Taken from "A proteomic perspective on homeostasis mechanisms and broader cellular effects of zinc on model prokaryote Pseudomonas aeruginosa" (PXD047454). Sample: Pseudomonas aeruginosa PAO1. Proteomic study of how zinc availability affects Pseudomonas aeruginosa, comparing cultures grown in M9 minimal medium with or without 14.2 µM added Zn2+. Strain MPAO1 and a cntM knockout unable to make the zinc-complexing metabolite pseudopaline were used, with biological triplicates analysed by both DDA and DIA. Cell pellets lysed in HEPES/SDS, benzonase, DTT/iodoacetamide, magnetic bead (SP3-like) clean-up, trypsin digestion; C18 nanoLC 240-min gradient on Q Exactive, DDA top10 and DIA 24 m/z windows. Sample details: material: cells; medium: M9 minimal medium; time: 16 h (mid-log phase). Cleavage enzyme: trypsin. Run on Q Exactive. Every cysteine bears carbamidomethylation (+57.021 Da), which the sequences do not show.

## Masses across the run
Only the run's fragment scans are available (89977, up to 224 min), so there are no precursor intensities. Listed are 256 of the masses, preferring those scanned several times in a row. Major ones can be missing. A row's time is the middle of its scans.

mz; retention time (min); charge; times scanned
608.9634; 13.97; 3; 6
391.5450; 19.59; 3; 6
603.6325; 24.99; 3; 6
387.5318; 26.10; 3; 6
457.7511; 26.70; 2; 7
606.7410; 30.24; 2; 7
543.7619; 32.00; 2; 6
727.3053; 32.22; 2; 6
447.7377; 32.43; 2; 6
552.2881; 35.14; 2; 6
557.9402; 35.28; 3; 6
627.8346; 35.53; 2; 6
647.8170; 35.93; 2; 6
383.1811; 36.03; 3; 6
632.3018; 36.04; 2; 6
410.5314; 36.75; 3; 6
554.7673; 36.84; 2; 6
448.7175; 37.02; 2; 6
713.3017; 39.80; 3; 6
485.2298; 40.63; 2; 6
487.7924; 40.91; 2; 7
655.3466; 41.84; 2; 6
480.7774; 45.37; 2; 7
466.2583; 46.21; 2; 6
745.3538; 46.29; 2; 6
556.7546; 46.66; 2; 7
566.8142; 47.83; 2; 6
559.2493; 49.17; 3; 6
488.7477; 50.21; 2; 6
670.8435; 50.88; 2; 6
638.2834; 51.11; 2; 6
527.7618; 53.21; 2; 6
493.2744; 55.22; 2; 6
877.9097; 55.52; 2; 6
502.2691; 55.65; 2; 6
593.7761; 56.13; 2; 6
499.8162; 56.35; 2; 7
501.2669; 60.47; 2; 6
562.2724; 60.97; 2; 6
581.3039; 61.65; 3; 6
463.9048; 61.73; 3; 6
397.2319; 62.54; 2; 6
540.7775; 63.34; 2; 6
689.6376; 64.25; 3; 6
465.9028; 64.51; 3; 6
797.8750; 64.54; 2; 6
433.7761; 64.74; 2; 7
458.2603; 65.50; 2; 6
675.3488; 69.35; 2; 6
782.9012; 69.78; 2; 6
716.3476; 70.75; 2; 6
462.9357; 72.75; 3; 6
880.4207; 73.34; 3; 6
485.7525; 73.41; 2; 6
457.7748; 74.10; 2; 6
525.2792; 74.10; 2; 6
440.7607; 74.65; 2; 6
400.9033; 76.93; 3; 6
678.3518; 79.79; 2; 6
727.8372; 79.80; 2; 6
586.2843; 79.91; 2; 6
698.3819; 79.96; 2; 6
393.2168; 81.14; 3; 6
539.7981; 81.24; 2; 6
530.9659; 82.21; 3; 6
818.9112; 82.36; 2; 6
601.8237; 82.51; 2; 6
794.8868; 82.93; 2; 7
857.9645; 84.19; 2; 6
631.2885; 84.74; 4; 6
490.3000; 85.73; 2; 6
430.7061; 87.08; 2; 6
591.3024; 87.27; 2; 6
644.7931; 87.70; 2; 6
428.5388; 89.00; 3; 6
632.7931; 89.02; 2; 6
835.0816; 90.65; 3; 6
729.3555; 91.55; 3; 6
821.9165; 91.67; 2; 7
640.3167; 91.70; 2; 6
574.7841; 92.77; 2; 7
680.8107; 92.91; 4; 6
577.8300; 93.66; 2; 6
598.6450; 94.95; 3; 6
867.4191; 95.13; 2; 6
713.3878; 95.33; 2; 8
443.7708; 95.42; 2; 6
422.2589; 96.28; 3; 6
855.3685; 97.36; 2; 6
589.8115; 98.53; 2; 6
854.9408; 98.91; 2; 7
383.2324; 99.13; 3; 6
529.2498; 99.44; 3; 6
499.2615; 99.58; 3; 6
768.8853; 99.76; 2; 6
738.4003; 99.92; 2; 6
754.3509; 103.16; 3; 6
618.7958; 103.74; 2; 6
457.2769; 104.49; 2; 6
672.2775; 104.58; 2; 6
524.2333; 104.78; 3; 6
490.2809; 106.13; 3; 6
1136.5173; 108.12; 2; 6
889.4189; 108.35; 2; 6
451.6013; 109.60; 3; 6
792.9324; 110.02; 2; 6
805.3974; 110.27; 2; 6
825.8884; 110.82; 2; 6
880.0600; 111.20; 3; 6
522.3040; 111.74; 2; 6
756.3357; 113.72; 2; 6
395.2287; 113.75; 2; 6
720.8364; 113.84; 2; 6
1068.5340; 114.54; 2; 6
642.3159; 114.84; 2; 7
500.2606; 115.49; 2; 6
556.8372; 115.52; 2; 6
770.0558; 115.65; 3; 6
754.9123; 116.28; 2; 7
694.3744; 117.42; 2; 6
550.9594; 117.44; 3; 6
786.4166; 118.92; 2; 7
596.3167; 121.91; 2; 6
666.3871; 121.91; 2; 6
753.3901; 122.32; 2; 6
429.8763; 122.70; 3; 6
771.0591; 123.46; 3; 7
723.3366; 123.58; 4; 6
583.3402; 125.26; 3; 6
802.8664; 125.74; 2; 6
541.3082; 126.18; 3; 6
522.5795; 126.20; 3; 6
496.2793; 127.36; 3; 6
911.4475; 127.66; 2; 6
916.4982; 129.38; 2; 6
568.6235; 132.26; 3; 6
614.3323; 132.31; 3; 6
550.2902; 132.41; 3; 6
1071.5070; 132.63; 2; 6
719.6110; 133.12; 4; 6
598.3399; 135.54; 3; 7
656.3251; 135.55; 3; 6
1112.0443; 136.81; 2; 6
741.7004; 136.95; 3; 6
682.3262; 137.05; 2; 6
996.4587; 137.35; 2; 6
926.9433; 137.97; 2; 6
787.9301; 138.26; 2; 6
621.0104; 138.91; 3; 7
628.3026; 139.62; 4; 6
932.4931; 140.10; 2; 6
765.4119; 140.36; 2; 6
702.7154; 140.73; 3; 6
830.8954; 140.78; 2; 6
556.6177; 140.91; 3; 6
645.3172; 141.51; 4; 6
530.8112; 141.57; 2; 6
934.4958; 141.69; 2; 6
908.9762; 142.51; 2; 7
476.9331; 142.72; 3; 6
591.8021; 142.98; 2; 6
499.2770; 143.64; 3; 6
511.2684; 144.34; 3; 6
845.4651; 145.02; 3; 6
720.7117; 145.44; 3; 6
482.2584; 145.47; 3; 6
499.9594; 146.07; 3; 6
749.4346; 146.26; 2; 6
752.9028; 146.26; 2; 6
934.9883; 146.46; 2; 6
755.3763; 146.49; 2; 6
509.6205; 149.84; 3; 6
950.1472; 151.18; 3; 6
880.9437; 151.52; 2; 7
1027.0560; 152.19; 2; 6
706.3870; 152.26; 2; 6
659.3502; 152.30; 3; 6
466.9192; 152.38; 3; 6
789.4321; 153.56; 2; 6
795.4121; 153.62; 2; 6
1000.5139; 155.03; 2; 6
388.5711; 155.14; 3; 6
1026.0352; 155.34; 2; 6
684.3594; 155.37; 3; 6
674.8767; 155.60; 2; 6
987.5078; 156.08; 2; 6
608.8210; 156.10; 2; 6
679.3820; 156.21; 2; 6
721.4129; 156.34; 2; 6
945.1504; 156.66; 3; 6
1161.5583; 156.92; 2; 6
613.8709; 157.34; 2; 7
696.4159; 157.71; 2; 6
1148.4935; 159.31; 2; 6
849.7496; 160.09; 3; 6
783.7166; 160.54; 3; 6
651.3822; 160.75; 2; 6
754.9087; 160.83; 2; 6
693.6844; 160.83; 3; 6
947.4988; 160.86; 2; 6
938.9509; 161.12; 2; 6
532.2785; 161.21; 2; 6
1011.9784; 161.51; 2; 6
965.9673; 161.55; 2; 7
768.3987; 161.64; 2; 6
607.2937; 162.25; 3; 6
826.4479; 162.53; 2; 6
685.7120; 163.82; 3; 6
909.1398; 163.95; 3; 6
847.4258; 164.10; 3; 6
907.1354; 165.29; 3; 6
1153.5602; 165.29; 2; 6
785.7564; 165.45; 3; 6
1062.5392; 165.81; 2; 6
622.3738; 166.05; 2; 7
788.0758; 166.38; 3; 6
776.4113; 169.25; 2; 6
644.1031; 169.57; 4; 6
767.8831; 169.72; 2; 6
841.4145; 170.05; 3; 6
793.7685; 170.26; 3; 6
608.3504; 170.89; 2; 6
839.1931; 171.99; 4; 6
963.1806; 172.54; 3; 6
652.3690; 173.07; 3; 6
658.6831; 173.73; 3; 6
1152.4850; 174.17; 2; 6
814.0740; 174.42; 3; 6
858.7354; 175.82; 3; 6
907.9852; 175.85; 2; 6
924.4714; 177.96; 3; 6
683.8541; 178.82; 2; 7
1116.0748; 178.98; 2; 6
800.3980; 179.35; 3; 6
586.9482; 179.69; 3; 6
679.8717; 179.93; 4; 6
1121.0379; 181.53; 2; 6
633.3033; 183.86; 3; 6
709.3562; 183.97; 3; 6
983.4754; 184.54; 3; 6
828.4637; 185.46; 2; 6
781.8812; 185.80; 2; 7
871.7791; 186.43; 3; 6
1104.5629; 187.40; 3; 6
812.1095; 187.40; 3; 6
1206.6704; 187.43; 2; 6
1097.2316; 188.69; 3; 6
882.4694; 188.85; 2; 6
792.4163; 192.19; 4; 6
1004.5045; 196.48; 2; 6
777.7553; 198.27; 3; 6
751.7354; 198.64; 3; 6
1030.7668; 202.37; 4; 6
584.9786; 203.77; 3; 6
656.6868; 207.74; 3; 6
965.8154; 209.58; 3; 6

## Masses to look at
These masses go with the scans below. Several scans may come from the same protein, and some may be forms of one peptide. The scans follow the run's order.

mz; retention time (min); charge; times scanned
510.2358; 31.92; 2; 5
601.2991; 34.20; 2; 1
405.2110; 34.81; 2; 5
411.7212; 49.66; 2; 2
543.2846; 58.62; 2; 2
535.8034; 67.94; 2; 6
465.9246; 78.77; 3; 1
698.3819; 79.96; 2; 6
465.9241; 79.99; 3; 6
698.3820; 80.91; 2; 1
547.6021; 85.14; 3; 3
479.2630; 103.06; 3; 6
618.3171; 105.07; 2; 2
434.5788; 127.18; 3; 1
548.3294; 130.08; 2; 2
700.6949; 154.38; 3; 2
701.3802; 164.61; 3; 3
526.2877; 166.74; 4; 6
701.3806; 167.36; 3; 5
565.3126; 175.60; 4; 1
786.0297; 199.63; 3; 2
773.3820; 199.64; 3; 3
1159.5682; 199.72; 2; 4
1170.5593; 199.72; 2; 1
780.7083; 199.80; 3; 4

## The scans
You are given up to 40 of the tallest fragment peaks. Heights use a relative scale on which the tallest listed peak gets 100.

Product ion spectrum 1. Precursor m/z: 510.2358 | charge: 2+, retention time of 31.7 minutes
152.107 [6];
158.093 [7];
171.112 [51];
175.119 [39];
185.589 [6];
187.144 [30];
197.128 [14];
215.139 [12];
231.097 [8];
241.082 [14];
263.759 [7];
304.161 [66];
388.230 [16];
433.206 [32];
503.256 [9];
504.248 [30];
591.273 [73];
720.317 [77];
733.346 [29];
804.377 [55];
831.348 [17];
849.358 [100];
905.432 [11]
Interpreted peaks:
mz,ion
175.12,y1
304.16,y2
433.21,y3
591.27,y5
720.32,y6
849.36,y7
171.11,b2
158.09,y1-NH3
831.35,y7-H2O
Candidates, best first:
#1 GIEESAEER, 0.99
From: ATP-grasp domain-containing protein (PA1766, Q9I2X3)
Another precursor seems to contribute: LTATEDAAAR (2+, m/z 509.76): b2 215.14, y4 388.23, y5 503.26, y7 733.35, y9 905.43

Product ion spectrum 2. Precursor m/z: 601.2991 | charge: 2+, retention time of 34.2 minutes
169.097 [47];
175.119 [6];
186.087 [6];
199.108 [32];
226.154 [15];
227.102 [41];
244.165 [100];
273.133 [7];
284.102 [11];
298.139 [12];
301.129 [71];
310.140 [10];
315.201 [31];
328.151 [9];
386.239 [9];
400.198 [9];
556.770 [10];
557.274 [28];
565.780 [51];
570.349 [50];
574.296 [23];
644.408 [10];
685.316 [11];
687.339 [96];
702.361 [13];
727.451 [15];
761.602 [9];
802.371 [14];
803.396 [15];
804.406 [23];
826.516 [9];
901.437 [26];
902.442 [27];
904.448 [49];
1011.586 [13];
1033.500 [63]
Interpreted peaks:
mz,ion
244.17,y2
315.20,y3
386.24,y4
574.30,y6
702.36,y7
803.40,y8
904.45,y9
1033.50,y10
565.78,y11++
169.10,b2
298.14,b3
685.32,b7
226.15,y2-H2O
557.27,y6-NH3
556.77,y11-H2O++
186.09,int QG
199.11,int PE-CO
227.10,int PE
310.14,int PET-H2O
328.15,int PET
Candidates, best first:
#1 APETTQGMAAPK, 0.99
From: Resistance-Nodulation-Cell Division (RND) multidrug efflux membrane fusion protein MexE (mexE, Q9I0Y9)
Another precursor seems to contribute: YHVDPEQASR (2+, m/z 601.28): y1 175.12, b2 301.13, b3 400.20, y6 687.34, y7 802.37, y8 901.44

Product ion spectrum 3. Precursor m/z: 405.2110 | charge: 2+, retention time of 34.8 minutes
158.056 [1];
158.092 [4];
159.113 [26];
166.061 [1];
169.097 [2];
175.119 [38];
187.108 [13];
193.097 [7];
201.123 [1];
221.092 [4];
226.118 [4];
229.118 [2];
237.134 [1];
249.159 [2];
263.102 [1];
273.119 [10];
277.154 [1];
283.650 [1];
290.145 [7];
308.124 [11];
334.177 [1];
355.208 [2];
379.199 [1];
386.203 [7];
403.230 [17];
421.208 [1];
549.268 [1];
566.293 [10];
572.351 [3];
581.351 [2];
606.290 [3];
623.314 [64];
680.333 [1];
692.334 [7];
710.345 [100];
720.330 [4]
Interpreted peaks:
mz,ion
175.12,y1
290.15,y2
403.23,y3
566.29,y4
283.65,y4++
623.31,y5
710.35,y6
187.11,b2
158.09,y1-NH3
273.12,y2-NH3
386.20,y3-NH3
549.27,y4-NH3
606.29,y5-NH3
692.33,y6-H2O
169.10,b2-H2O
226.12,b3-H2O
159.11,a2
193.10,int GY-CO
201.12,int ID-CO
221.09,int GY
229.12,int ID
249.16,int YI-CO
277.15,int YI
308.12,int SGY
334.18,int GYI
421.21,int SGYI
Candidates, best first:
#1 VSGYIDR, 0.99
From: Resistance-Nodulation-Cell Division (RND) multidrug efflux membrane fusion protein MexE (mexE, Q9I0Y9)

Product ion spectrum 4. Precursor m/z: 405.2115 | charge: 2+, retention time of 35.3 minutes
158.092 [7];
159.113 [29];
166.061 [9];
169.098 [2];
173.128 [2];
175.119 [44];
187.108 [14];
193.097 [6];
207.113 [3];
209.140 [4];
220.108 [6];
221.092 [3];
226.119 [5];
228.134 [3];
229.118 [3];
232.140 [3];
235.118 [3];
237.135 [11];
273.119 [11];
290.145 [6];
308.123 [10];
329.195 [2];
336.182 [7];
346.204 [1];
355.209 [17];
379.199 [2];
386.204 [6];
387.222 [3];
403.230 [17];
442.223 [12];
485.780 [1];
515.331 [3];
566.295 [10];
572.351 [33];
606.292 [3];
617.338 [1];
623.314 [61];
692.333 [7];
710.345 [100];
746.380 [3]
Same precursor as scan 3. Shared peaks include scan 3's b2, y1, y2, y3, y4, y5 and y6.
Interpreted peaks:
mz,ion
175.12,y1
290.15,y2
403.23,y3
566.30,y4
623.31,y5
710.35,y6
187.11,b2
158.09,y1-NH3
273.12,y2-NH3
386.20,y3-NH3
606.29,y5-NH3
692.33,y6-H2O
169.10,b2-H2O
226.12,b3-H2O
159.11,a2
193.10,int GY-CO
221.09,int GY
229.12,int ID
308.12,int SGY
Candidates, best first:
#1 VSGYIDR, 0.99
From: Resistance-Nodulation-Cell Division (RND) multidrug efflux membrane fusion protein MexE (mexE, Q9I0Y9)

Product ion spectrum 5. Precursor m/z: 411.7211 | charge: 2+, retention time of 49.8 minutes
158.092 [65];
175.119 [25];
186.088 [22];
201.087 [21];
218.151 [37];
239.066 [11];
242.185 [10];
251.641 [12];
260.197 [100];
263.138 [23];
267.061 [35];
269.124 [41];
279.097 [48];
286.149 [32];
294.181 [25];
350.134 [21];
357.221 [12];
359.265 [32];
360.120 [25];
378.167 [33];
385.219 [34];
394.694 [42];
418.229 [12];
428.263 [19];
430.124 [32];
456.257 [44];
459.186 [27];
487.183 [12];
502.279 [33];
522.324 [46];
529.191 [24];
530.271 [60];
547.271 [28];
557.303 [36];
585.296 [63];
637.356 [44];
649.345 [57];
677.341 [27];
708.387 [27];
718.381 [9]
Interpreted peaks:
mz,ion
260.20,y2
359.27,y3
522.32,y4
637.36,y5
708.39,y6
186.09,b2
242.19,y2-H2O
158.09,a2
350.13,int ADY
378.17,int DYV
Candidates, best first:
#1 NADYVLK, 0.99
From: ATP-grasp domain-containing protein (PA1766, Q9I2X3)
Another precursor seems to contribute: RVEAEVEAEAK (3+, m/z 410.88): y2 218.15, b3 385.22, y4 418.23, b4 456.26, y5 547.27, b5 585.30

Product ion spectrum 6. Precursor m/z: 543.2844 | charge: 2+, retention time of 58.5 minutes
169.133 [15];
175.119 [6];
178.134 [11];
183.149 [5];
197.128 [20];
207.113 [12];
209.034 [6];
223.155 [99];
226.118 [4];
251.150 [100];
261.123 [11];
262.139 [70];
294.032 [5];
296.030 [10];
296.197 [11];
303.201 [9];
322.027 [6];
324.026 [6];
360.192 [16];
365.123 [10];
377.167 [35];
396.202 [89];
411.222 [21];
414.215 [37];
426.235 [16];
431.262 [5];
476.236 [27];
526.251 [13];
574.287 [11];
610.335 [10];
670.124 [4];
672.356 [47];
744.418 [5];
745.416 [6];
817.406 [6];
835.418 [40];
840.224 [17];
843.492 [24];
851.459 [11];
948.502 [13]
Interpreted peaks:
mz,ion
262.14,y2
377.17,y3
476.24,y4
672.36,y6
835.42,y7
948.50,y8
251.15,b2
414.22,b3
610.34,b5
817.41,y7-H2O
396.20,b3-H2O
223.16,a2
169.13,int PV-CO
197.13,int PV
261.12,int YP
296.20,int PVV
360.19,int YPV
411.22,int PVVD
526.25,int PVVDD
Candidates, best first:
#1 HLYPVVDDK, 0.99
From: ATP-grasp domain-containing protein (PA1766, Q9I2X3)

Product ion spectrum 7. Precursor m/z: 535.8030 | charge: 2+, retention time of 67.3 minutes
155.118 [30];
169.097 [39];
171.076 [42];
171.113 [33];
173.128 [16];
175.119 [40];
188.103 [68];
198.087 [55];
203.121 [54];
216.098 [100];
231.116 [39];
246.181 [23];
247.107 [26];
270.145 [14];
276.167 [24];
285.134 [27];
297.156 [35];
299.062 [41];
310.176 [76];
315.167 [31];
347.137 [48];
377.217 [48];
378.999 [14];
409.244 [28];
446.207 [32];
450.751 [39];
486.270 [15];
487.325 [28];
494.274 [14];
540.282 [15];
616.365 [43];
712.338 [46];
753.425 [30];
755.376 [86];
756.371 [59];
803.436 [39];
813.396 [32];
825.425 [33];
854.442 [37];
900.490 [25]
Interpreted peaks:
mz,ion
246.18,y2
487.33,y5
616.37,y6
753.43,y7
377.22,y7++
900.49,y8
450.75,y8++
486.27,y9++
171.11,b2
712.34,b7
825.43,b8
Candidates, best first:
#1 VAFHEGALVK, 0.99
From: Resistance-Nodulation-Cell Division (RND) multidrug efflux membrane fusion protein MexE (mexE, Q9I0Y9)
Another precursor seems to contribute: NTVSQMVYK (2+, m/z 535.27): b2 216.10, y2 310.18, b3 315.17, y3 409.24, y4 540.28, y6 755.38, y7 854.44

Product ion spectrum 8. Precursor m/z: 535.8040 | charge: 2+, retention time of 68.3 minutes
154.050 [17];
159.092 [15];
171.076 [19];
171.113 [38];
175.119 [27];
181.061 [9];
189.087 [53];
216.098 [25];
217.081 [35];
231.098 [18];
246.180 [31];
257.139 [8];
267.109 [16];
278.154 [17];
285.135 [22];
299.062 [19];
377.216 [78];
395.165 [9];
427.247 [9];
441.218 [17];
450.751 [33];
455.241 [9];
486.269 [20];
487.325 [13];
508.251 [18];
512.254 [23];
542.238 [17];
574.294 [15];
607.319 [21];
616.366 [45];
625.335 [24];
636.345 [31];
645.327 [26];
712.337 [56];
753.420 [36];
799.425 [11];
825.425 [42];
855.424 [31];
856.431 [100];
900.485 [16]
The same precursor as scan 7. The peaks in common include that scan's y2, y5, y6, y7, y7++, y8, y8++ and y9++.
Interpreted peaks:
mz,ion
246.18,y2
487.33,y5
616.37,y6
753.42,y7
377.22,y7++
900.49,y8
450.75,y8++
486.27,y9++
171.11,b2
455.24,b4
712.34,b7
825.43,b8
427.25,a4
395.17,int HEGA
Candidates, best first:
#1 VAFHEGALVK, 0.99
From: Resistance-Nodulation-Cell Division (RND) multidrug efflux membrane fusion protein MexE (mexE, Q9I0Y9)
Another precursor seems to contribute: SETEIAYMK (2+, m/z 536.25): b2 217.08, y2 278.15, y3 441.22, y4 512.25, y5 625.34, y7 855.42

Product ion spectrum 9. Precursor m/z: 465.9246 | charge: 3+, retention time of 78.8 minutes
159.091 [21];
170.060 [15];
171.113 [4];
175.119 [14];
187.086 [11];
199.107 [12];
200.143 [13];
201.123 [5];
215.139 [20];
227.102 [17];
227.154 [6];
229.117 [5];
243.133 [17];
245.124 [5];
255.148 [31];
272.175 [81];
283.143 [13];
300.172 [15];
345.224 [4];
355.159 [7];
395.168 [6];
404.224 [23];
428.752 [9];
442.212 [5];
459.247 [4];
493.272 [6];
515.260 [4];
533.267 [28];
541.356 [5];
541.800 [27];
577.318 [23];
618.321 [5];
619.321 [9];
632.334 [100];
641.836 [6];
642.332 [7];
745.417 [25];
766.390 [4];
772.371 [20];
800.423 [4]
Interpreted peaks:
mz,ion
175.12,y1
541.36,y4
428.75,y7++
493.27,y8++
541.80,y9++
577.32,y10++
641.84,y11++
243.13,b2
215.14,a2
642.33,y11++ 13C
Candidates, best first:
#1 LEAPESVELRPR, 0.99
From: Resistance-Nodulation-Cell Division (RND) multidrug efflux membrane fusion protein MexE (mexE, Q9I0Y9)

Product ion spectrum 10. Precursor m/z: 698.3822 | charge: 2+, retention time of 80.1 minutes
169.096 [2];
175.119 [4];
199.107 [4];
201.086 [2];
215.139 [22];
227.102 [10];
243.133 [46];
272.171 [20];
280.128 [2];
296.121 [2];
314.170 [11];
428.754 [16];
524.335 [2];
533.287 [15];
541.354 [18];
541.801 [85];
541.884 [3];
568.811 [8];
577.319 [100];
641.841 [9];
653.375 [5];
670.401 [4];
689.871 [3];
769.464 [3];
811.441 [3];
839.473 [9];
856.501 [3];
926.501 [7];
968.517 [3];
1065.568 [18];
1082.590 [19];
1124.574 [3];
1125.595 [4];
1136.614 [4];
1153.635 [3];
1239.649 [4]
Same neutral mass as scan 9, at another charge. The peaks in common include that scan's b2, y1, y4, y7++, y9++, y10++ and y11++.
Interpreted peaks:
mz,ion
175.12,y1
272.17,y2
541.35,y4
670.40,y5
769.46,y6
856.50,y7
428.75,y7++
1082.59,y9
541.80,y9++
1153.64,y10
577.32,y10++
641.84,y11++
243.13,b2
314.17,b3
524.34,y4-NH3
653.38,y5-NH3
839.47,y7-NH3
968.52,y8-NH3
1065.57,y9-NH3
533.29,y9-NH3++
1136.61,y10-NH3
568.81,y10-NH3++
215.14,a2
689.87,parent-NH3++
169.10,int AP
199.11,int PE-CO
201.09,int EA
227.10,int PE
Candidates, best first:
#1 LEAPESVELRPR, 0.99
From: Resistance-Nodulation-Cell Division (RND) multidrug efflux membrane fusion protein MexE (mexE, Q9I0Y9)

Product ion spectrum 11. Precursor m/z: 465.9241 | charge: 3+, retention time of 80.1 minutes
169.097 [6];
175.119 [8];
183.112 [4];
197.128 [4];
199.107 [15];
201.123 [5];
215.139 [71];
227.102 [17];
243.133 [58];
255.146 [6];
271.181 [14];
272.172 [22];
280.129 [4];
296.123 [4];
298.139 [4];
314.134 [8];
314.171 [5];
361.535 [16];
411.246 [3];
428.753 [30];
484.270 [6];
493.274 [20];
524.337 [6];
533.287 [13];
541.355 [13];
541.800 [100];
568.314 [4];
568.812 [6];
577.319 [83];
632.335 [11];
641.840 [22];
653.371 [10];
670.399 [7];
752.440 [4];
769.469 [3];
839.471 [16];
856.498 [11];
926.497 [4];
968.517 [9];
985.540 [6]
Same neutral mass as scan 10, in a different charge state and at about the same time. The peaks in common include that scan's y4, y5, y6, y7, y7++, y9++, y10++ and y11++.
Interpreted peaks:
mz,ion
175.12,y1
272.17,y2
541.36,y4
271.18,y4++
670.40,y5
769.47,y6
856.50,y7
428.75,y7++
985.54,y8
493.27,y8++
541.80,y9++
361.54,y9+++
577.32,y10++
641.84,y11++
243.13,b2
314.17,b3
255.15,y2-NH3
411.25,y3-NH3
653.37,y5-NH3
752.44,y6-NH3
839.47,y7-NH3
968.52,y8-NH3
484.27,y8-H2O++
533.29,y9-NH3++
568.31,y10-H2O++
215.14,a2
169.10,int AP
199.11,int PE-CO
227.10,int PE
280.13,int EAP-H2O
296.12,int PES-H2O
298.14,int EAP
314.13,int PES
568.81,y10-H2O++ 13C
Candidates, best first:
#1 LEAPESVELRPR, 0.99
From: Resistance-Nodulation-Cell Division (RND) multidrug efflux membrane fusion protein MexE (mexE, Q9I0Y9)

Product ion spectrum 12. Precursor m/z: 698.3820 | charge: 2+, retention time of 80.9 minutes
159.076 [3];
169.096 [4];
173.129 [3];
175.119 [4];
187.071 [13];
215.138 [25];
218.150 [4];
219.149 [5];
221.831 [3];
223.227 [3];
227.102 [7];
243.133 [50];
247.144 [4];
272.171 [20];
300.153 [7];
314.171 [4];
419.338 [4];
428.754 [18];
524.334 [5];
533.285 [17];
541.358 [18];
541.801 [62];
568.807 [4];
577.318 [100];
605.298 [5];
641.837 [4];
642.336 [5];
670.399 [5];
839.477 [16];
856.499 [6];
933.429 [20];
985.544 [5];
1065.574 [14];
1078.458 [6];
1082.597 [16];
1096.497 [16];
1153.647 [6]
The same precursor as scan 10. Recurring here: that scan's y4, y5, y7, y7++, y9, y9++, y10++ and y11++.
Interpreted peaks:
mz,ion
175.12,y1
272.17,y2
541.36,y4
670.40,y5
856.50,y7
428.75,y7++
985.54,y8
1082.60,y9
541.80,y9++
577.32,y10++
641.84,y11++
243.13,b2
314.17,b3
524.33,y4-NH3
839.48,y7-NH3
1065.57,y9-NH3
533.29,y9-NH3++
568.81,y10-NH3++
215.14,a2
169.10,int AP
227.10,int PE
642.34,y11++ 13C
Candidates, best first:
#1 LEAPESVELRPR, 0.99
From: Resistance-Nodulation-Cell Division (RND) multidrug efflux membrane fusion protein MexE (mexE, Q9I0Y9)

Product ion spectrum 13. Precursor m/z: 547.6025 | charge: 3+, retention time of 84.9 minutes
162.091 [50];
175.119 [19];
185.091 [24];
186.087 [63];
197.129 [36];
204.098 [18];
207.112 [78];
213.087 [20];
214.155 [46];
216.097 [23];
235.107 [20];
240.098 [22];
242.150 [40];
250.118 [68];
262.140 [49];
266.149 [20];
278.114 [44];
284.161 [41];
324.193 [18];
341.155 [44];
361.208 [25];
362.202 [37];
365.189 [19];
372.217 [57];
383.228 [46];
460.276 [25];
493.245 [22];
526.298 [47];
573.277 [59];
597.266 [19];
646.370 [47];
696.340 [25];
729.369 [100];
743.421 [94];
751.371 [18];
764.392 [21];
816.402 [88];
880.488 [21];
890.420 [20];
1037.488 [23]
Interpreted peaks:
mz,ion
204.10,y2
341.16,y3
597.27,y5
696.34,y6
890.42,y8
1037.49,y9
235.11,b2
751.37,b6
186.09,y2-H2O
207.11,a2
Candidates, best first:
#1 FSQQLFGHVQQHQG, 0.99
From: ATP-grasp domain-containing protein (PA1766, Q9I2X3)

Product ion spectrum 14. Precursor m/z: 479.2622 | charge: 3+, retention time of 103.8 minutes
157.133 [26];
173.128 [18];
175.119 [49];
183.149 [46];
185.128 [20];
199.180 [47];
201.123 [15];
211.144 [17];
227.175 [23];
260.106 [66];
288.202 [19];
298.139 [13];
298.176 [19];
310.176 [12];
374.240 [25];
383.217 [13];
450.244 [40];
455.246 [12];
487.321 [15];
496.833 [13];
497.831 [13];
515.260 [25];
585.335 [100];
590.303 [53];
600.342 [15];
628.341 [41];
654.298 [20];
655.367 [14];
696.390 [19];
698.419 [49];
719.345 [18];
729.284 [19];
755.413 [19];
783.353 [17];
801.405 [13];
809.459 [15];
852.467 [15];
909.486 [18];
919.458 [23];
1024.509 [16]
Interpreted peaks: none
Candidates, best first: no confident match

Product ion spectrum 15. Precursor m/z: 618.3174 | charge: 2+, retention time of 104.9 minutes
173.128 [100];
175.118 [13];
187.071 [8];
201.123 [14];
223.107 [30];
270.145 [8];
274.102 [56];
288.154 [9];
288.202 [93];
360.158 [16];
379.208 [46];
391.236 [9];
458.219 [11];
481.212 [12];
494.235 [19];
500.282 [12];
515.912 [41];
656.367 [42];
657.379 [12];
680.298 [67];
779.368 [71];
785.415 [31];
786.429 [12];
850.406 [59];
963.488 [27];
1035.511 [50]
Interpreted peaks:
mz,ion
175.12,y1
288.20,y2
500.28,y4
656.37,y6
785.42,y7
1035.51,y9
201.12,b2
288.15,b3
270.15,b3-H2O
173.13,a2
187.07,int EG
Candidates, best first:
#1 SISYEGVPDIR, 0.99
From: ATP-grasp domain-containing protein (PA1766, Q9I2X3)
Another precursor seems to contribute: SGELAVADDFGR (2+, m/z 618.80): b3 274.10, y3 379.21, y4 494.24, y6 680.30, y7 779.37, y8 850.41, y9 963.49

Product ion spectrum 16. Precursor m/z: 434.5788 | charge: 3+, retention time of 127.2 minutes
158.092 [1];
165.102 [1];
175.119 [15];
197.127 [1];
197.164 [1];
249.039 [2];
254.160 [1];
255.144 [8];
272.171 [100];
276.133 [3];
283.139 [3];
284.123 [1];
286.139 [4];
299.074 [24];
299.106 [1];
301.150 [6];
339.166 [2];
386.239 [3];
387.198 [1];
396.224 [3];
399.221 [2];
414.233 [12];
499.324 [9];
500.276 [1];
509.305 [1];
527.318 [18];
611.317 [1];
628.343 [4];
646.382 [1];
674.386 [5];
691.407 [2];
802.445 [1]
Interpreted peaks:
mz,ion
175.12,y1
272.17,y2
387.20,y3
628.34,y5
301.15,b3
414.23,b4
527.32,b5
674.39,b6
802.45,b7
158.09,y1-NH3
254.16,y2-H2O
255.14,y2-NH3
611.32,y5-NH3
283.14,b3-H2O
284.12,b3-NH3
396.22,b4-H2O
509.31,b5-H2O
386.24,a4
499.32,a5
276.13,int FQ
286.14,int GDL
399.22,int GDLL
Candidates, best first:
#1 KGDLLFQIDPR, 0.99
From: Resistance-Nodulation-Cell Division (RND) multidrug efflux membrane fusion protein MexE (mexE, Q9I0Y9)

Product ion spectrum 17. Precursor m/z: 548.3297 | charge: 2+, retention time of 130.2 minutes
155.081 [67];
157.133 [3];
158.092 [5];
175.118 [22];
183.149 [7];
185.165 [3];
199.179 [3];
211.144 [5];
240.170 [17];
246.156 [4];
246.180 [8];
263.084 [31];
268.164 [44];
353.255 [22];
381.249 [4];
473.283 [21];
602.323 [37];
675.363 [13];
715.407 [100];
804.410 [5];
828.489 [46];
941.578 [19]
Interpreted peaks:
mz,ion
175.12,y1
246.16,y2
473.28,y4
602.32,y5
715.41,y6
828.49,y7
941.58,y8
155.08,b2
268.16,b3
381.25,b4
158.09,y1-NH3
240.17,a3
353.26,a4
183.15,int PL-CO
211.14,int PL
Candidates, best first:
#1 GPLILELNAR, 0.99
From: ATP-grasp domain-containing protein (PA1766, Q9I2X3)

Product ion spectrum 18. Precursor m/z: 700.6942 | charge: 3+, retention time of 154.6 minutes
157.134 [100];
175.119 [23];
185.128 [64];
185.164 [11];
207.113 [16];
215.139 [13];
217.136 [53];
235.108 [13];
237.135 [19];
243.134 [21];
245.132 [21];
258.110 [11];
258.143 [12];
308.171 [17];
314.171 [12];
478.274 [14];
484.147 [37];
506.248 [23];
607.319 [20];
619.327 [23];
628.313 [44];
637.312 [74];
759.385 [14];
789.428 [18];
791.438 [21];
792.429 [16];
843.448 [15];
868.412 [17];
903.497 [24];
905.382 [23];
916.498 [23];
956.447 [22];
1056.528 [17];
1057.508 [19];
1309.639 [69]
Interpreted peaks:
mz,ion
506.25,y4
619.33,y5
789.43,y7
1309.64,y11
185.13,b2
314.17,b3
791.44,b8
258.14,y2-H2O
157.13,a2
258.11,int EAG
308.17,int GIH
Candidates, best first:
#1 ALEAGIHVPEMYGIIETEK, 0.90
From: ATP-grasp domain-containing protein (PA1766, Q9I2X3)

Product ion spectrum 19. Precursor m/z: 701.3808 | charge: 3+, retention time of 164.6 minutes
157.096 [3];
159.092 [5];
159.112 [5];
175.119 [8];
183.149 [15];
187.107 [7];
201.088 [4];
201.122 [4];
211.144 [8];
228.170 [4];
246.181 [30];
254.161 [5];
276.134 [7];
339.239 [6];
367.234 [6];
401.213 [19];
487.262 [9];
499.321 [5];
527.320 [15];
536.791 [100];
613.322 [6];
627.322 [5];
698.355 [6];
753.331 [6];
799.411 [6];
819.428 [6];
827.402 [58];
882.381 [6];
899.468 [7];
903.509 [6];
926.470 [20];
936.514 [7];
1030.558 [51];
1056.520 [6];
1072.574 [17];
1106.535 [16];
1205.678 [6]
Interpreted peaks:
mz,ion
246.18,y2
819.43,y7
1072.57,y9
536.79,y9++
527.32,b5
1030.56,b9
228.17,y2-H2O
401.21,y7-H2O++
499.32,a5
201.09,int EA
254.16,int PR
276.13,int FQ
627.32,int PRPFE
Candidates, best first:
#1 KGDLLFQIDPRPFEAEVK, 0.60
From: Resistance-Nodulation-Cell Division (RND) multidrug efflux membrane fusion protein MexE (mexE, Q9I0Y9), if the peptide is right

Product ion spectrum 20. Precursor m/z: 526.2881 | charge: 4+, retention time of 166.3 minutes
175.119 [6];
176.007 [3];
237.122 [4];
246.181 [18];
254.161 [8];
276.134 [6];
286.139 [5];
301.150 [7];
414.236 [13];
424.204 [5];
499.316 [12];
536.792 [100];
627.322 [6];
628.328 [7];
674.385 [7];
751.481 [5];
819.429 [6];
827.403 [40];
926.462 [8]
Against scan 16, this peptide measures about 800.41 Da heavier. Shared peaks include that scan's b3, b4 and b6.
Interpreted peaks:
mz,ion
246.18,y2
819.43,y7
536.79,y9++
301.15,b3
414.24,b4
674.39,b6
254.16,int PR
276.13,int FQ
286.14,int GDL
627.32,int PRPFE
Candidates, best first:
#1 KGDLLFQIDPRPFEAEVK, 0.90
From: Resistance-Nodulation-Cell Division (RND) multidrug efflux membrane fusion protein MexE (mexE, Q9I0Y9)

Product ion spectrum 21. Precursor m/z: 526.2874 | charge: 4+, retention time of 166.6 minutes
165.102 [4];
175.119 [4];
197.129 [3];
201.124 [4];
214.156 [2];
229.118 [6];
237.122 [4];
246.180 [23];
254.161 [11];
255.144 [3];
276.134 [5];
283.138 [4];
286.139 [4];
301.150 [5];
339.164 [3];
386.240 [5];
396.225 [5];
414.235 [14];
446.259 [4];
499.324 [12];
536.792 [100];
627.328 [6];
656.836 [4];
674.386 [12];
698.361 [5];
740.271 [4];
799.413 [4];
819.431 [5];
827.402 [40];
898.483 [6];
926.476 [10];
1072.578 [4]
The same precursor as scan 20 and at about the same time. The peaks in common include that scan's b3, b4, b6, y2, y7 and y9++.
Interpreted peaks:
mz,ion
246.18,y2
446.26,y4
819.43,y7
1072.58,y9
536.79,y9++
301.15,b3
414.24,b4
674.39,b6
283.14,b3-H2O
396.23,b4-H2O
386.24,a4
201.12,int DL-CO
229.12,int DL
254.16,int PR
276.13,int FQ
286.14,int GDL
627.33,int PRPFE
698.36,int PRPFEA
Candidates, best first:
#1 KGDLLFQIDPRPFEAEVK, 0.90
From: Resistance-Nodulation-Cell Division (RND) multidrug efflux membrane fusion protein MexE (mexE, Q9I0Y9)

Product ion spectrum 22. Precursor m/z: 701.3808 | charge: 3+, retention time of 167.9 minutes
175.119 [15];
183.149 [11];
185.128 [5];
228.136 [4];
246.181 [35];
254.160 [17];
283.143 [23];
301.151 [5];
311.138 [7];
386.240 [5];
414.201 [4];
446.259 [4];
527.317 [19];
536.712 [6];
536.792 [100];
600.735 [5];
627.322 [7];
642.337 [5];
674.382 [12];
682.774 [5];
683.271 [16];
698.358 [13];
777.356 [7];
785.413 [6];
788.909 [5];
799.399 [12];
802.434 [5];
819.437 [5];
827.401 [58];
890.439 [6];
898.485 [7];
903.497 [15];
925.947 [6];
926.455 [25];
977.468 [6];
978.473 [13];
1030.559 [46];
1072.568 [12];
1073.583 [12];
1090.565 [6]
Same neutral mass as scan 21, at another charge. Shared peaks include scan 21's b3, b6, y2, y4, y7, y9 and y9++.
Interpreted peaks:
mz,ion
246.18,y2
446.26,y4
819.44,y7
1072.57,y9
536.79,y9++
301.15,b3
527.32,b5
674.38,b6
802.43,b7
1030.56,b9
642.34,y11-NH3++
283.14,b3-H2O
785.41,b7-NH3
254.16,int PR
627.32,int PRPFE
698.36,int PRPFEA
Candidates, best first:
#1 KGDLLFQIDPRPFEAEVK, 0.90
From: Resistance-Nodulation-Cell Division (RND) multidrug efflux membrane fusion protein MexE (mexE, Q9I0Y9)

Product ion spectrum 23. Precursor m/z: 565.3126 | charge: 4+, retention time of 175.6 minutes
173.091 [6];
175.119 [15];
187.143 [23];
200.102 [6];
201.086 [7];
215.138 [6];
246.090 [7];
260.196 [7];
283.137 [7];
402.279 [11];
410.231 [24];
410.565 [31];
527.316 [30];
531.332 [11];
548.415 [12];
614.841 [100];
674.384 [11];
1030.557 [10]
Against scan 20, the neutral mass is about 156.10 Da heavier. Shared peaks include that scan's b6. Moved by the same mass, divided by the ion's charge: that scan's y2 to 402.28 (y3 here), y9++ to 614.84 (y10++ here).
Interpreted peaks:
mz,ion
175.12,y1
402.28,y3
531.33,y4
614.84,y10++
410.23,y10+++
527.32,b5
674.38,b6
1030.56,b9
283.14,b3-H2O
173.09,int EA-CO
201.09,int EA
410.57,y10+++ 13C
Candidates, best first:
#1 KGDLLFQIDPRPFEAEVKR, 0.90
From: Resistance-Nodulation-Cell Division (RND) multidrug efflux membrane fusion protein MexE (mexE, Q9I0Y9)

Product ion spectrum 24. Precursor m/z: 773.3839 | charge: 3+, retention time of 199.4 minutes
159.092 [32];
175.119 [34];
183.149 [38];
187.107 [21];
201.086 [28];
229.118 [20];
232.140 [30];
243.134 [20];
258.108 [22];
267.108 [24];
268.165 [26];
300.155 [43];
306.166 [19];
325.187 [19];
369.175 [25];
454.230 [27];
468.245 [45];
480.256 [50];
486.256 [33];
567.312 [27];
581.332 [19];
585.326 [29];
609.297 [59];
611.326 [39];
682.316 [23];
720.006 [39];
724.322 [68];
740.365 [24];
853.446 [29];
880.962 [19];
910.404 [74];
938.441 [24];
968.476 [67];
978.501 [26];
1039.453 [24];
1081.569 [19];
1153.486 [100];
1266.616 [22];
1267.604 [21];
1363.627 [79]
Interpreted peaks:
mz,ion
175.12,y1
232.14,y2
480.26,y4
609.30,y5
724.32,y6
910.40,y7
1039.45,y8
1153.49,y9
1363.63,y11
682.32,y11++
187.11,b2
486.26,b5
585.33,b6
268.17,b3-H2O
468.25,b5-H2O
567.31,b6-H2O
201.09,int AE
229.12,int EV
243.13,int IE
258.11,int EQ
300.16,int VAE
325.19,int PLN
454.23,int PLNE
159.09,imm(W)
Candidates, best first:
#1 VSVAEVIEQPLNEWDEFTGR, 0.99
From: Resistance-Nodulation-Cell Division (RND) multidrug efflux membrane fusion protein MexE (mexE, Q9I0Y9)
Another precursor seems to contribute: MGAEAVHELLNAIDLEHEIGR (3+, m/z 773.06): y5 611.33, y6 740.37, y7 853.45, b9 938.44, y8 968.48, y9 1081.57

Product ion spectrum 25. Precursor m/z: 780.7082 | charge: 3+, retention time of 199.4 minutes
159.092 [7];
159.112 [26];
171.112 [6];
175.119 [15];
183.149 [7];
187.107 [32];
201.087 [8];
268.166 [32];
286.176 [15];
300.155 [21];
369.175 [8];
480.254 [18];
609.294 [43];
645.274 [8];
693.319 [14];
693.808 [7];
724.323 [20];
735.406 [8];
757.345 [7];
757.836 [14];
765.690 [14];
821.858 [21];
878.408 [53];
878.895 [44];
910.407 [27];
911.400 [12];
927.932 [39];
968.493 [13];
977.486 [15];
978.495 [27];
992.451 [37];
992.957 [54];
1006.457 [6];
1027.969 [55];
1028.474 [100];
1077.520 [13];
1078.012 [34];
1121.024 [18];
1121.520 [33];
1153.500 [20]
Compared with scan 24, the neutral mass is about 21.97 Da heavier. Recurring here: that scan's b2, y1, y4, y5, y6 and y7. Shifted by that mass, divided by the ion's charge: that scan's y11++ to 693.32.
Interpreted peaks:
mz,ion
175.12,y1
480.25,y4
609.29,y5
724.32,y6
910.41,y7
693.32,y11++
757.35,y12++
821.86,y13++
878.41,y14++
927.93,y15++
992.45,y16++
1027.97,y17++
1077.52,y18++
1121.02,y19++
187.11,b2
286.18,b3
268.17,b3-H2O
159.11,a2
171.11,int VA
201.09,int AE
300.16,int VAE
159.09,imm(W)
992.96,y16++ 13C
1028.47,y17++ 13C
1121.52,y19++ 13C
Candidates, best first:
#1 VSVAEVIEQPLNEWDEFTGR and a sodium ion in place of a proton (+21.982 Da), position not fixed by the fragments, 0.90
From: Resistance-Nodulation-Cell Division (RND) multidrug efflux membrane fusion protein MexE (mexE, Q9I0Y9)

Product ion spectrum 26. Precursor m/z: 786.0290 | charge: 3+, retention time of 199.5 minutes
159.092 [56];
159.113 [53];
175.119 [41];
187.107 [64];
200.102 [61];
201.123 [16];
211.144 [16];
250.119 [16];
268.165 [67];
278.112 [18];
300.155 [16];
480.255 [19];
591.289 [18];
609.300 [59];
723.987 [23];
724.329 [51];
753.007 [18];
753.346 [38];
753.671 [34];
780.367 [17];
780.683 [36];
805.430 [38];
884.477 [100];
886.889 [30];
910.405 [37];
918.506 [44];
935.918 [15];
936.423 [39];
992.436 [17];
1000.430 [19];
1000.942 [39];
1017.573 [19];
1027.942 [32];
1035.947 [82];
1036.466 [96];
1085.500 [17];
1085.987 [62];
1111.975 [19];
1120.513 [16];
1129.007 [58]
Against scan 24, this peptide measures about 37.94 Da heavier. Shared peaks include scan 24's b2, y1, y4, y5, y6 and y7.
Interpreted peaks:
mz,ion
175.12,y1
480.26,y4
609.30,y5
724.33,y6
910.41,y7
935.92,y15++
1000.43,y16++
1035.95,y17++
1085.50,y18++
1129.01,y19++
753.01,y19+++
187.11,b2
591.29,y5-H2O
268.17,b3-H2O
159.11,a2
211.14,int PL
300.16,int VAE
159.09,imm(W)
753.35,y19+++ 13C
Candidates, best first:
#1 VSVAEVIEQPLNEWDEFTGR with a calcium ion in place of two protons (+37.947 Da) (unlocalised), 0.90
From: Resistance-Nodulation-Cell Division (RND) multidrug efflux membrane fusion protein MexE (mexE, Q9I0Y9)

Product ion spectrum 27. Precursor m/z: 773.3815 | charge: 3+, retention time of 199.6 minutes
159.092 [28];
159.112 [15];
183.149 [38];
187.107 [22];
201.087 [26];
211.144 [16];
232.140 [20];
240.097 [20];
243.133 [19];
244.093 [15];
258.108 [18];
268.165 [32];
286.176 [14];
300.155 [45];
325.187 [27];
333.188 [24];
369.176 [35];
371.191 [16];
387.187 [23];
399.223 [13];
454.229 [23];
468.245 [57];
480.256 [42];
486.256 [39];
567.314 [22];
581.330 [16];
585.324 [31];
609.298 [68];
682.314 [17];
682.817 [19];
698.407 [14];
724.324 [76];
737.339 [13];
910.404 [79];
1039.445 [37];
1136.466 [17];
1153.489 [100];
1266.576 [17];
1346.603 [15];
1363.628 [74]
Same precursor as scan 24 and at about the same time. The peaks in common include scan 24's y4, y5, y6, y7, y8, y9, y11 and y11++.
Interpreted peaks:
mz,ion
232.14,y2
333.19,y3
480.26,y4
609.30,y5
724.32,y6
910.40,y7
1039.45,y8
1153.49,y9
1266.58,y10
1363.63,y11
682.31,y11++
187.11,b2
286.18,b3
486.26,b5
585.32,b6
698.41,b7
1136.47,y9-NH3
1346.60,y11-NH3
737.34,y12-H2O++
268.17,b3-H2O
468.25,b5-H2O
567.31,b6-H2O
159.11,a2
183.15,int PL-CO
201.09,int AE
211.14,int PL
240.10,int EQ-H2O
243.13,int IE
244.09,int NE
258.11,int EQ
300.16,int VAE
325.19,int PLN
371.19,int IEQ
387.19,int SVAE
399.22,int VAEV
454.23,int PLNE
159.09,imm(W)
682.82,y11++ 13C
Candidates, best first:
#1 VSVAEVIEQPLNEWDEFTGR, 0.99
From: Resistance-Nodulation-Cell Division (RND) multidrug efflux membrane fusion protein MexE (mexE, Q9I0Y9)

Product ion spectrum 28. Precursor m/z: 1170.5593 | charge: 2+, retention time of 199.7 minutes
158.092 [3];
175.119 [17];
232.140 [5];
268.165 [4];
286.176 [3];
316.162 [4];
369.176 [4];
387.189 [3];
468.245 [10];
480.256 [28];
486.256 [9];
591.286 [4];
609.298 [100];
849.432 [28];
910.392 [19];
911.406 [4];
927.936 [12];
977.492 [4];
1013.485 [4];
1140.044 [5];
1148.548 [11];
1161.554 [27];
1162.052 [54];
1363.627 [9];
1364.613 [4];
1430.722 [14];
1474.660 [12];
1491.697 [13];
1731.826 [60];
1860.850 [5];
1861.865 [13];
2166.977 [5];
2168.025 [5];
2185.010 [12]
Interpreted peaks:
mz,ion
175.12,y1
232.14,y2
480.26,y4
609.30,y5
1363.63,y11
1491.70,y12
927.94,y15++
286.18,b3
486.26,b5
849.43,b8
977.49,b9
1430.72,b13
1731.83,b15
1860.85,b16
158.09,y1-NH3
316.16,y3-NH3
591.29,y5-H2O
1474.66,y12-NH3
268.17,b3-H2O
468.25,b5-H2O
1161.55,parent-H2O++
1162.05,parent-NH3++
387.19,int SVAE
Candidates, best first:
#1 VSVAEVIEQPLNEWDEFTGR + a sodium ion in place of a proton (+21.982 Da) (site open), 0.40
From: Resistance-Nodulation-Cell Division (RND) multidrug efflux membrane fusion protein MexE (mexE, Q9I0Y9), if the peptide is right

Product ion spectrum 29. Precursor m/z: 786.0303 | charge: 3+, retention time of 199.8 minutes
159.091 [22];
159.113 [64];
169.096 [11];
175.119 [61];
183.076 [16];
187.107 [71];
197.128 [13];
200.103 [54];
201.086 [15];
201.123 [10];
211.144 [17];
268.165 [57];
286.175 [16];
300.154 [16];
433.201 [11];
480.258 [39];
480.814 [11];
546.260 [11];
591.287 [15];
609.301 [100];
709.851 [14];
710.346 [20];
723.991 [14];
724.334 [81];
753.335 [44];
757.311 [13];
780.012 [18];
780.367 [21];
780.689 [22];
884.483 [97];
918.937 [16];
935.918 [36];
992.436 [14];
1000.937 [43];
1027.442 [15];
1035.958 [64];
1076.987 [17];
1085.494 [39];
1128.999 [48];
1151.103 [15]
Interpreted peaks:
mz,ion
175.12,y1
480.26,y4
609.30,y5
724.33,y6
935.92,y15++
1035.96,y17++
1085.49,y18++
1129.00,y19++
187.11,b2
286.18,b3
591.29,y5-H2O
1027.44,y17-NH3++
1076.99,y18-NH3++
169.10,b2-H2O
268.17,b3-H2O
159.11,a2
780.37,parent-NH3+++
183.08,int AE-H2O
201.09,int AE
211.14,int PL
300.15,int VAE
159.09,imm(W)
Candidates, best first:
#1 VSVAEVIEQPLNEWDEFTGR + a calcium ion in place of two protons (+37.947 Da) (site open), 0.40
From: Resistance-Nodulation-Cell Division (RND) multidrug efflux membrane fusion protein MexE (mexE, Q9I0Y9), if the peptide is right

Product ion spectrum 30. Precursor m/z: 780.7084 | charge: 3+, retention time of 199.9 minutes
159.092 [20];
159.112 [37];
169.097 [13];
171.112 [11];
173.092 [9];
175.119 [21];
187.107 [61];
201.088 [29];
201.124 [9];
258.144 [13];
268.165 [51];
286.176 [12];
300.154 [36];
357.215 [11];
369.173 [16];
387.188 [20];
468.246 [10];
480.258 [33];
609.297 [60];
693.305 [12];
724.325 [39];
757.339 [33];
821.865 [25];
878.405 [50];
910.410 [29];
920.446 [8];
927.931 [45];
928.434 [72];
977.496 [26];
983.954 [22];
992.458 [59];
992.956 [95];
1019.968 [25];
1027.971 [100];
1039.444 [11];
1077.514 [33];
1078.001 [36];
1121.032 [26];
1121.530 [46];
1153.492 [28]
The same precursor as scan 25. A modification may sit on another residue here, which would move the fragments between the two sites. The peaks in common include scan 25's y7, y13++, y14++, y15++, y16++, y17++, y18++ and y19++.
Interpreted peaks:
mz,ion
175.12,y1
480.26,y4
609.30,y5
724.33,y6
910.41,y7
1039.44,y8
1153.49,y9
821.87,y13++
878.41,y14++
927.93,y15++
992.46,y16++
1027.97,y17++
1077.51,y18++
1121.03,y19++
187.11,b2
286.18,b3
357.22,b4
977.50,b9
983.95,y16-NH3++
169.10,b2-H2O
268.17,b3-H2O
468.25,b5-H2O
159.11,a2
171.11,int VA
173.09,int AE-CO
201.09,int AE
258.14,int SVA
300.15,int VAE
387.19,int SVAE
159.09,imm(W)
928.43,y15++ 13C
992.96,y16++ 13C
1121.53,y19++ 13C
Candidates, best first:
#1 VSVAEVIEQPLNEWDEFTGR with a sodium ion in place of a proton (+21.982 Da); the site is not settled, 0.90
From: Resistance-Nodulation-Cell Division (RND) multidrug efflux membrane fusion protein MexE (mexE, Q9I0Y9)

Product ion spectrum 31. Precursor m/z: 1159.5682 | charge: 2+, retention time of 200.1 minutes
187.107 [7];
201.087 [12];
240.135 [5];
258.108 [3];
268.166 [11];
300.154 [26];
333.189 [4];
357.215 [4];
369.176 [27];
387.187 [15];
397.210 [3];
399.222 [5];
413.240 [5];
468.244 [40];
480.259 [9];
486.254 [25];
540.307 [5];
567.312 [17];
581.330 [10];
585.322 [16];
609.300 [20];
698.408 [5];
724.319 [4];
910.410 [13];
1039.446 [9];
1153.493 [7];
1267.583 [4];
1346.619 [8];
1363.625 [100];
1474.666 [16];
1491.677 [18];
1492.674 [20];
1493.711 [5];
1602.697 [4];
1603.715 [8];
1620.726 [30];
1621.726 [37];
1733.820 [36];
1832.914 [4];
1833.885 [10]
The same neutral mass as scan 27, in a different charge state and at about the same time. Recurring here: that scan's y3, y4, y5, y6, y7, y8, y9 and y11.
Interpreted peaks:
mz,ion
333.19,y3
480.26,y4
609.30,y5
724.32,y6
910.41,y7
1039.45,y8
1153.49,y9
1363.63,y11
1491.68,y12
1620.73,y13
1733.82,y14
1832.91,y15
187.11,b2
357.22,b4
486.25,b5
585.32,b6
698.41,b7
1346.62,y11-NH3
1474.67,y12-NH3
1602.70,y13-H2O
1603.72,y13-NH3
268.17,b3-H2O
468.24,b5-H2O
567.31,b6-H2O
201.09,int AE
258.11,int EQ
300.15,int VAE
387.19,int SVAE
399.22,int VAEV
413.24,int AEVI
1492.67,y12 13C
1621.73,y13 13C
Candidates, best first:
#1 VSVAEVIEQPLNEWDEFTGR, 0.99
From: Resistance-Nodulation-Cell Division (RND) multidrug efflux membrane fusion protein MexE (mexE, Q9I0Y9)

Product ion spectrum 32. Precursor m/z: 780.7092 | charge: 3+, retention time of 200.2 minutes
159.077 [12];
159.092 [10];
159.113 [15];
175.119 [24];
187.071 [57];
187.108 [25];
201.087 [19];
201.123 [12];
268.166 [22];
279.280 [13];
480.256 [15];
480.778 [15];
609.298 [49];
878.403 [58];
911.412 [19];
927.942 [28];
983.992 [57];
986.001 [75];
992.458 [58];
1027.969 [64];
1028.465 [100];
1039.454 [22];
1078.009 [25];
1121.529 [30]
Interpreted peaks:
mz,ion
175.12,y1
480.26,y4
609.30,y5
1039.45,y8
878.40,y14++
927.94,y15++
992.46,y16++
1027.97,y17++
187.11,b2
268.17,b3-H2O
159.11,a2
159.08,int TG
201.09,int AE
159.09,imm(W)
1028.47,y17++ 13C
Candidates, best first:
#1 VSVAEVIEQPLNEWDEFTGR, carrying a sodium ion in place of a proton (+21.982 Da) at an undetermined site, 0.40
From: Resistance-Nodulation-Cell Division (RND) multidrug efflux membrane fusion protein MexE (mexE, Q9I0Y9), if the peptide is right

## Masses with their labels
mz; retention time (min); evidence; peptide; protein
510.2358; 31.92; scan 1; GIEESAEER; ATP-grasp domain-containing protein (Q9I2X3)
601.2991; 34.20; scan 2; APETTQGMAAPK; mexE
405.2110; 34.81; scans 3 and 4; VSGYIDR; mexE
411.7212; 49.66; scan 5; NADYVLK; ATP-grasp domain-containing protein (Q9I2X3)
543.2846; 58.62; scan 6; HLYPVVDDK; ATP-grasp domain-containing protein (Q9I2X3)
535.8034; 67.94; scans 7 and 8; VAFHEGALVK; mexE
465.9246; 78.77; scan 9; LEAPESVELRPR; mexE
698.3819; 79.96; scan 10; LEAPESVELRPR; mexE
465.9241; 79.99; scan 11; LEAPESVELRPR; mexE
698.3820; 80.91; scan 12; LEAPESVELRPR; mexE
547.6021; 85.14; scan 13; FSQQLFGHVQQHQG; ATP-grasp domain-containing protein (Q9I2X3)
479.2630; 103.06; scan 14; unlabelled; -
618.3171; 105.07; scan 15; SISYEGVPDIR; ATP-grasp domain-containing protein (Q9I2X3)
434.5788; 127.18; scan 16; KGDLLFQIDPR; mexE
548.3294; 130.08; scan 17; GPLILELNAR; ATP-grasp domain-containing protein (Q9I2X3)
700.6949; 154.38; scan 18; ALEAGIHVPEMYGIIETEK; ATP-grasp domain-containing protein (Q9I2X3)
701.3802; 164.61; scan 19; KGDLLFQIDPRPFEAEVK (uncertain); mexE, if the peptide is right
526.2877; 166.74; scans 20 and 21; KGDLLFQIDPRPFEAEVK; mexE
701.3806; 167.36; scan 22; KGDLLFQIDPRPFEAEVK; mexE
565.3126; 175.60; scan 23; KGDLLFQIDPRPFEAEVKR; mexE
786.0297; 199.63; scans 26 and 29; VSVAEVIEQPLNEWDEFTGR and a calcium ion in place of two protons (+37.947 Da), position not fixed by the fragments; mexE
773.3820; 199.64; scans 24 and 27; VSVAEVIEQPLNEWDEFTGR; mexE
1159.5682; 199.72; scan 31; VSVAEVIEQPLNEWDEFTGR; mexE
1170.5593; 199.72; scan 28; VSVAEVIEQPLNEWDEFTGR, carrying a sodium ion in place of a proton (+21.982 Da) at an undetermined site (only a guess); mexE, if the peptide is right
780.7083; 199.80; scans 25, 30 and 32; VSVAEVIEQPLNEWDEFTGR plus a sodium ion in place of a proton (+21.982 Da), site not determined; mexE

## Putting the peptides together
- Scans 1, 5, 6, 13, 15, 17 and 18: 7 peptides of ATP-grasp domain-containing protein (PA1766, Q9I2X3). These scans cover residues 22-28, 33-41, 48-66, 153-163, 263-272, 303-311 and 314-327 of its 327 residues.
- Scans 2, 3, 4, 7, 8, 9, 10, 11, 12, 16, 20, 21, 22, 23, 24, 25, 26, 27, 30 and 31: 8 peptides of Resistance-Nodulation-Cell Division (RND) multidrug efflux membrane fusion protein MexE (mexE, Q9I0Y9). These scans cover residues 27-106 of its 414 residues. Scans 19, 28, 29 and 32 may belong here too.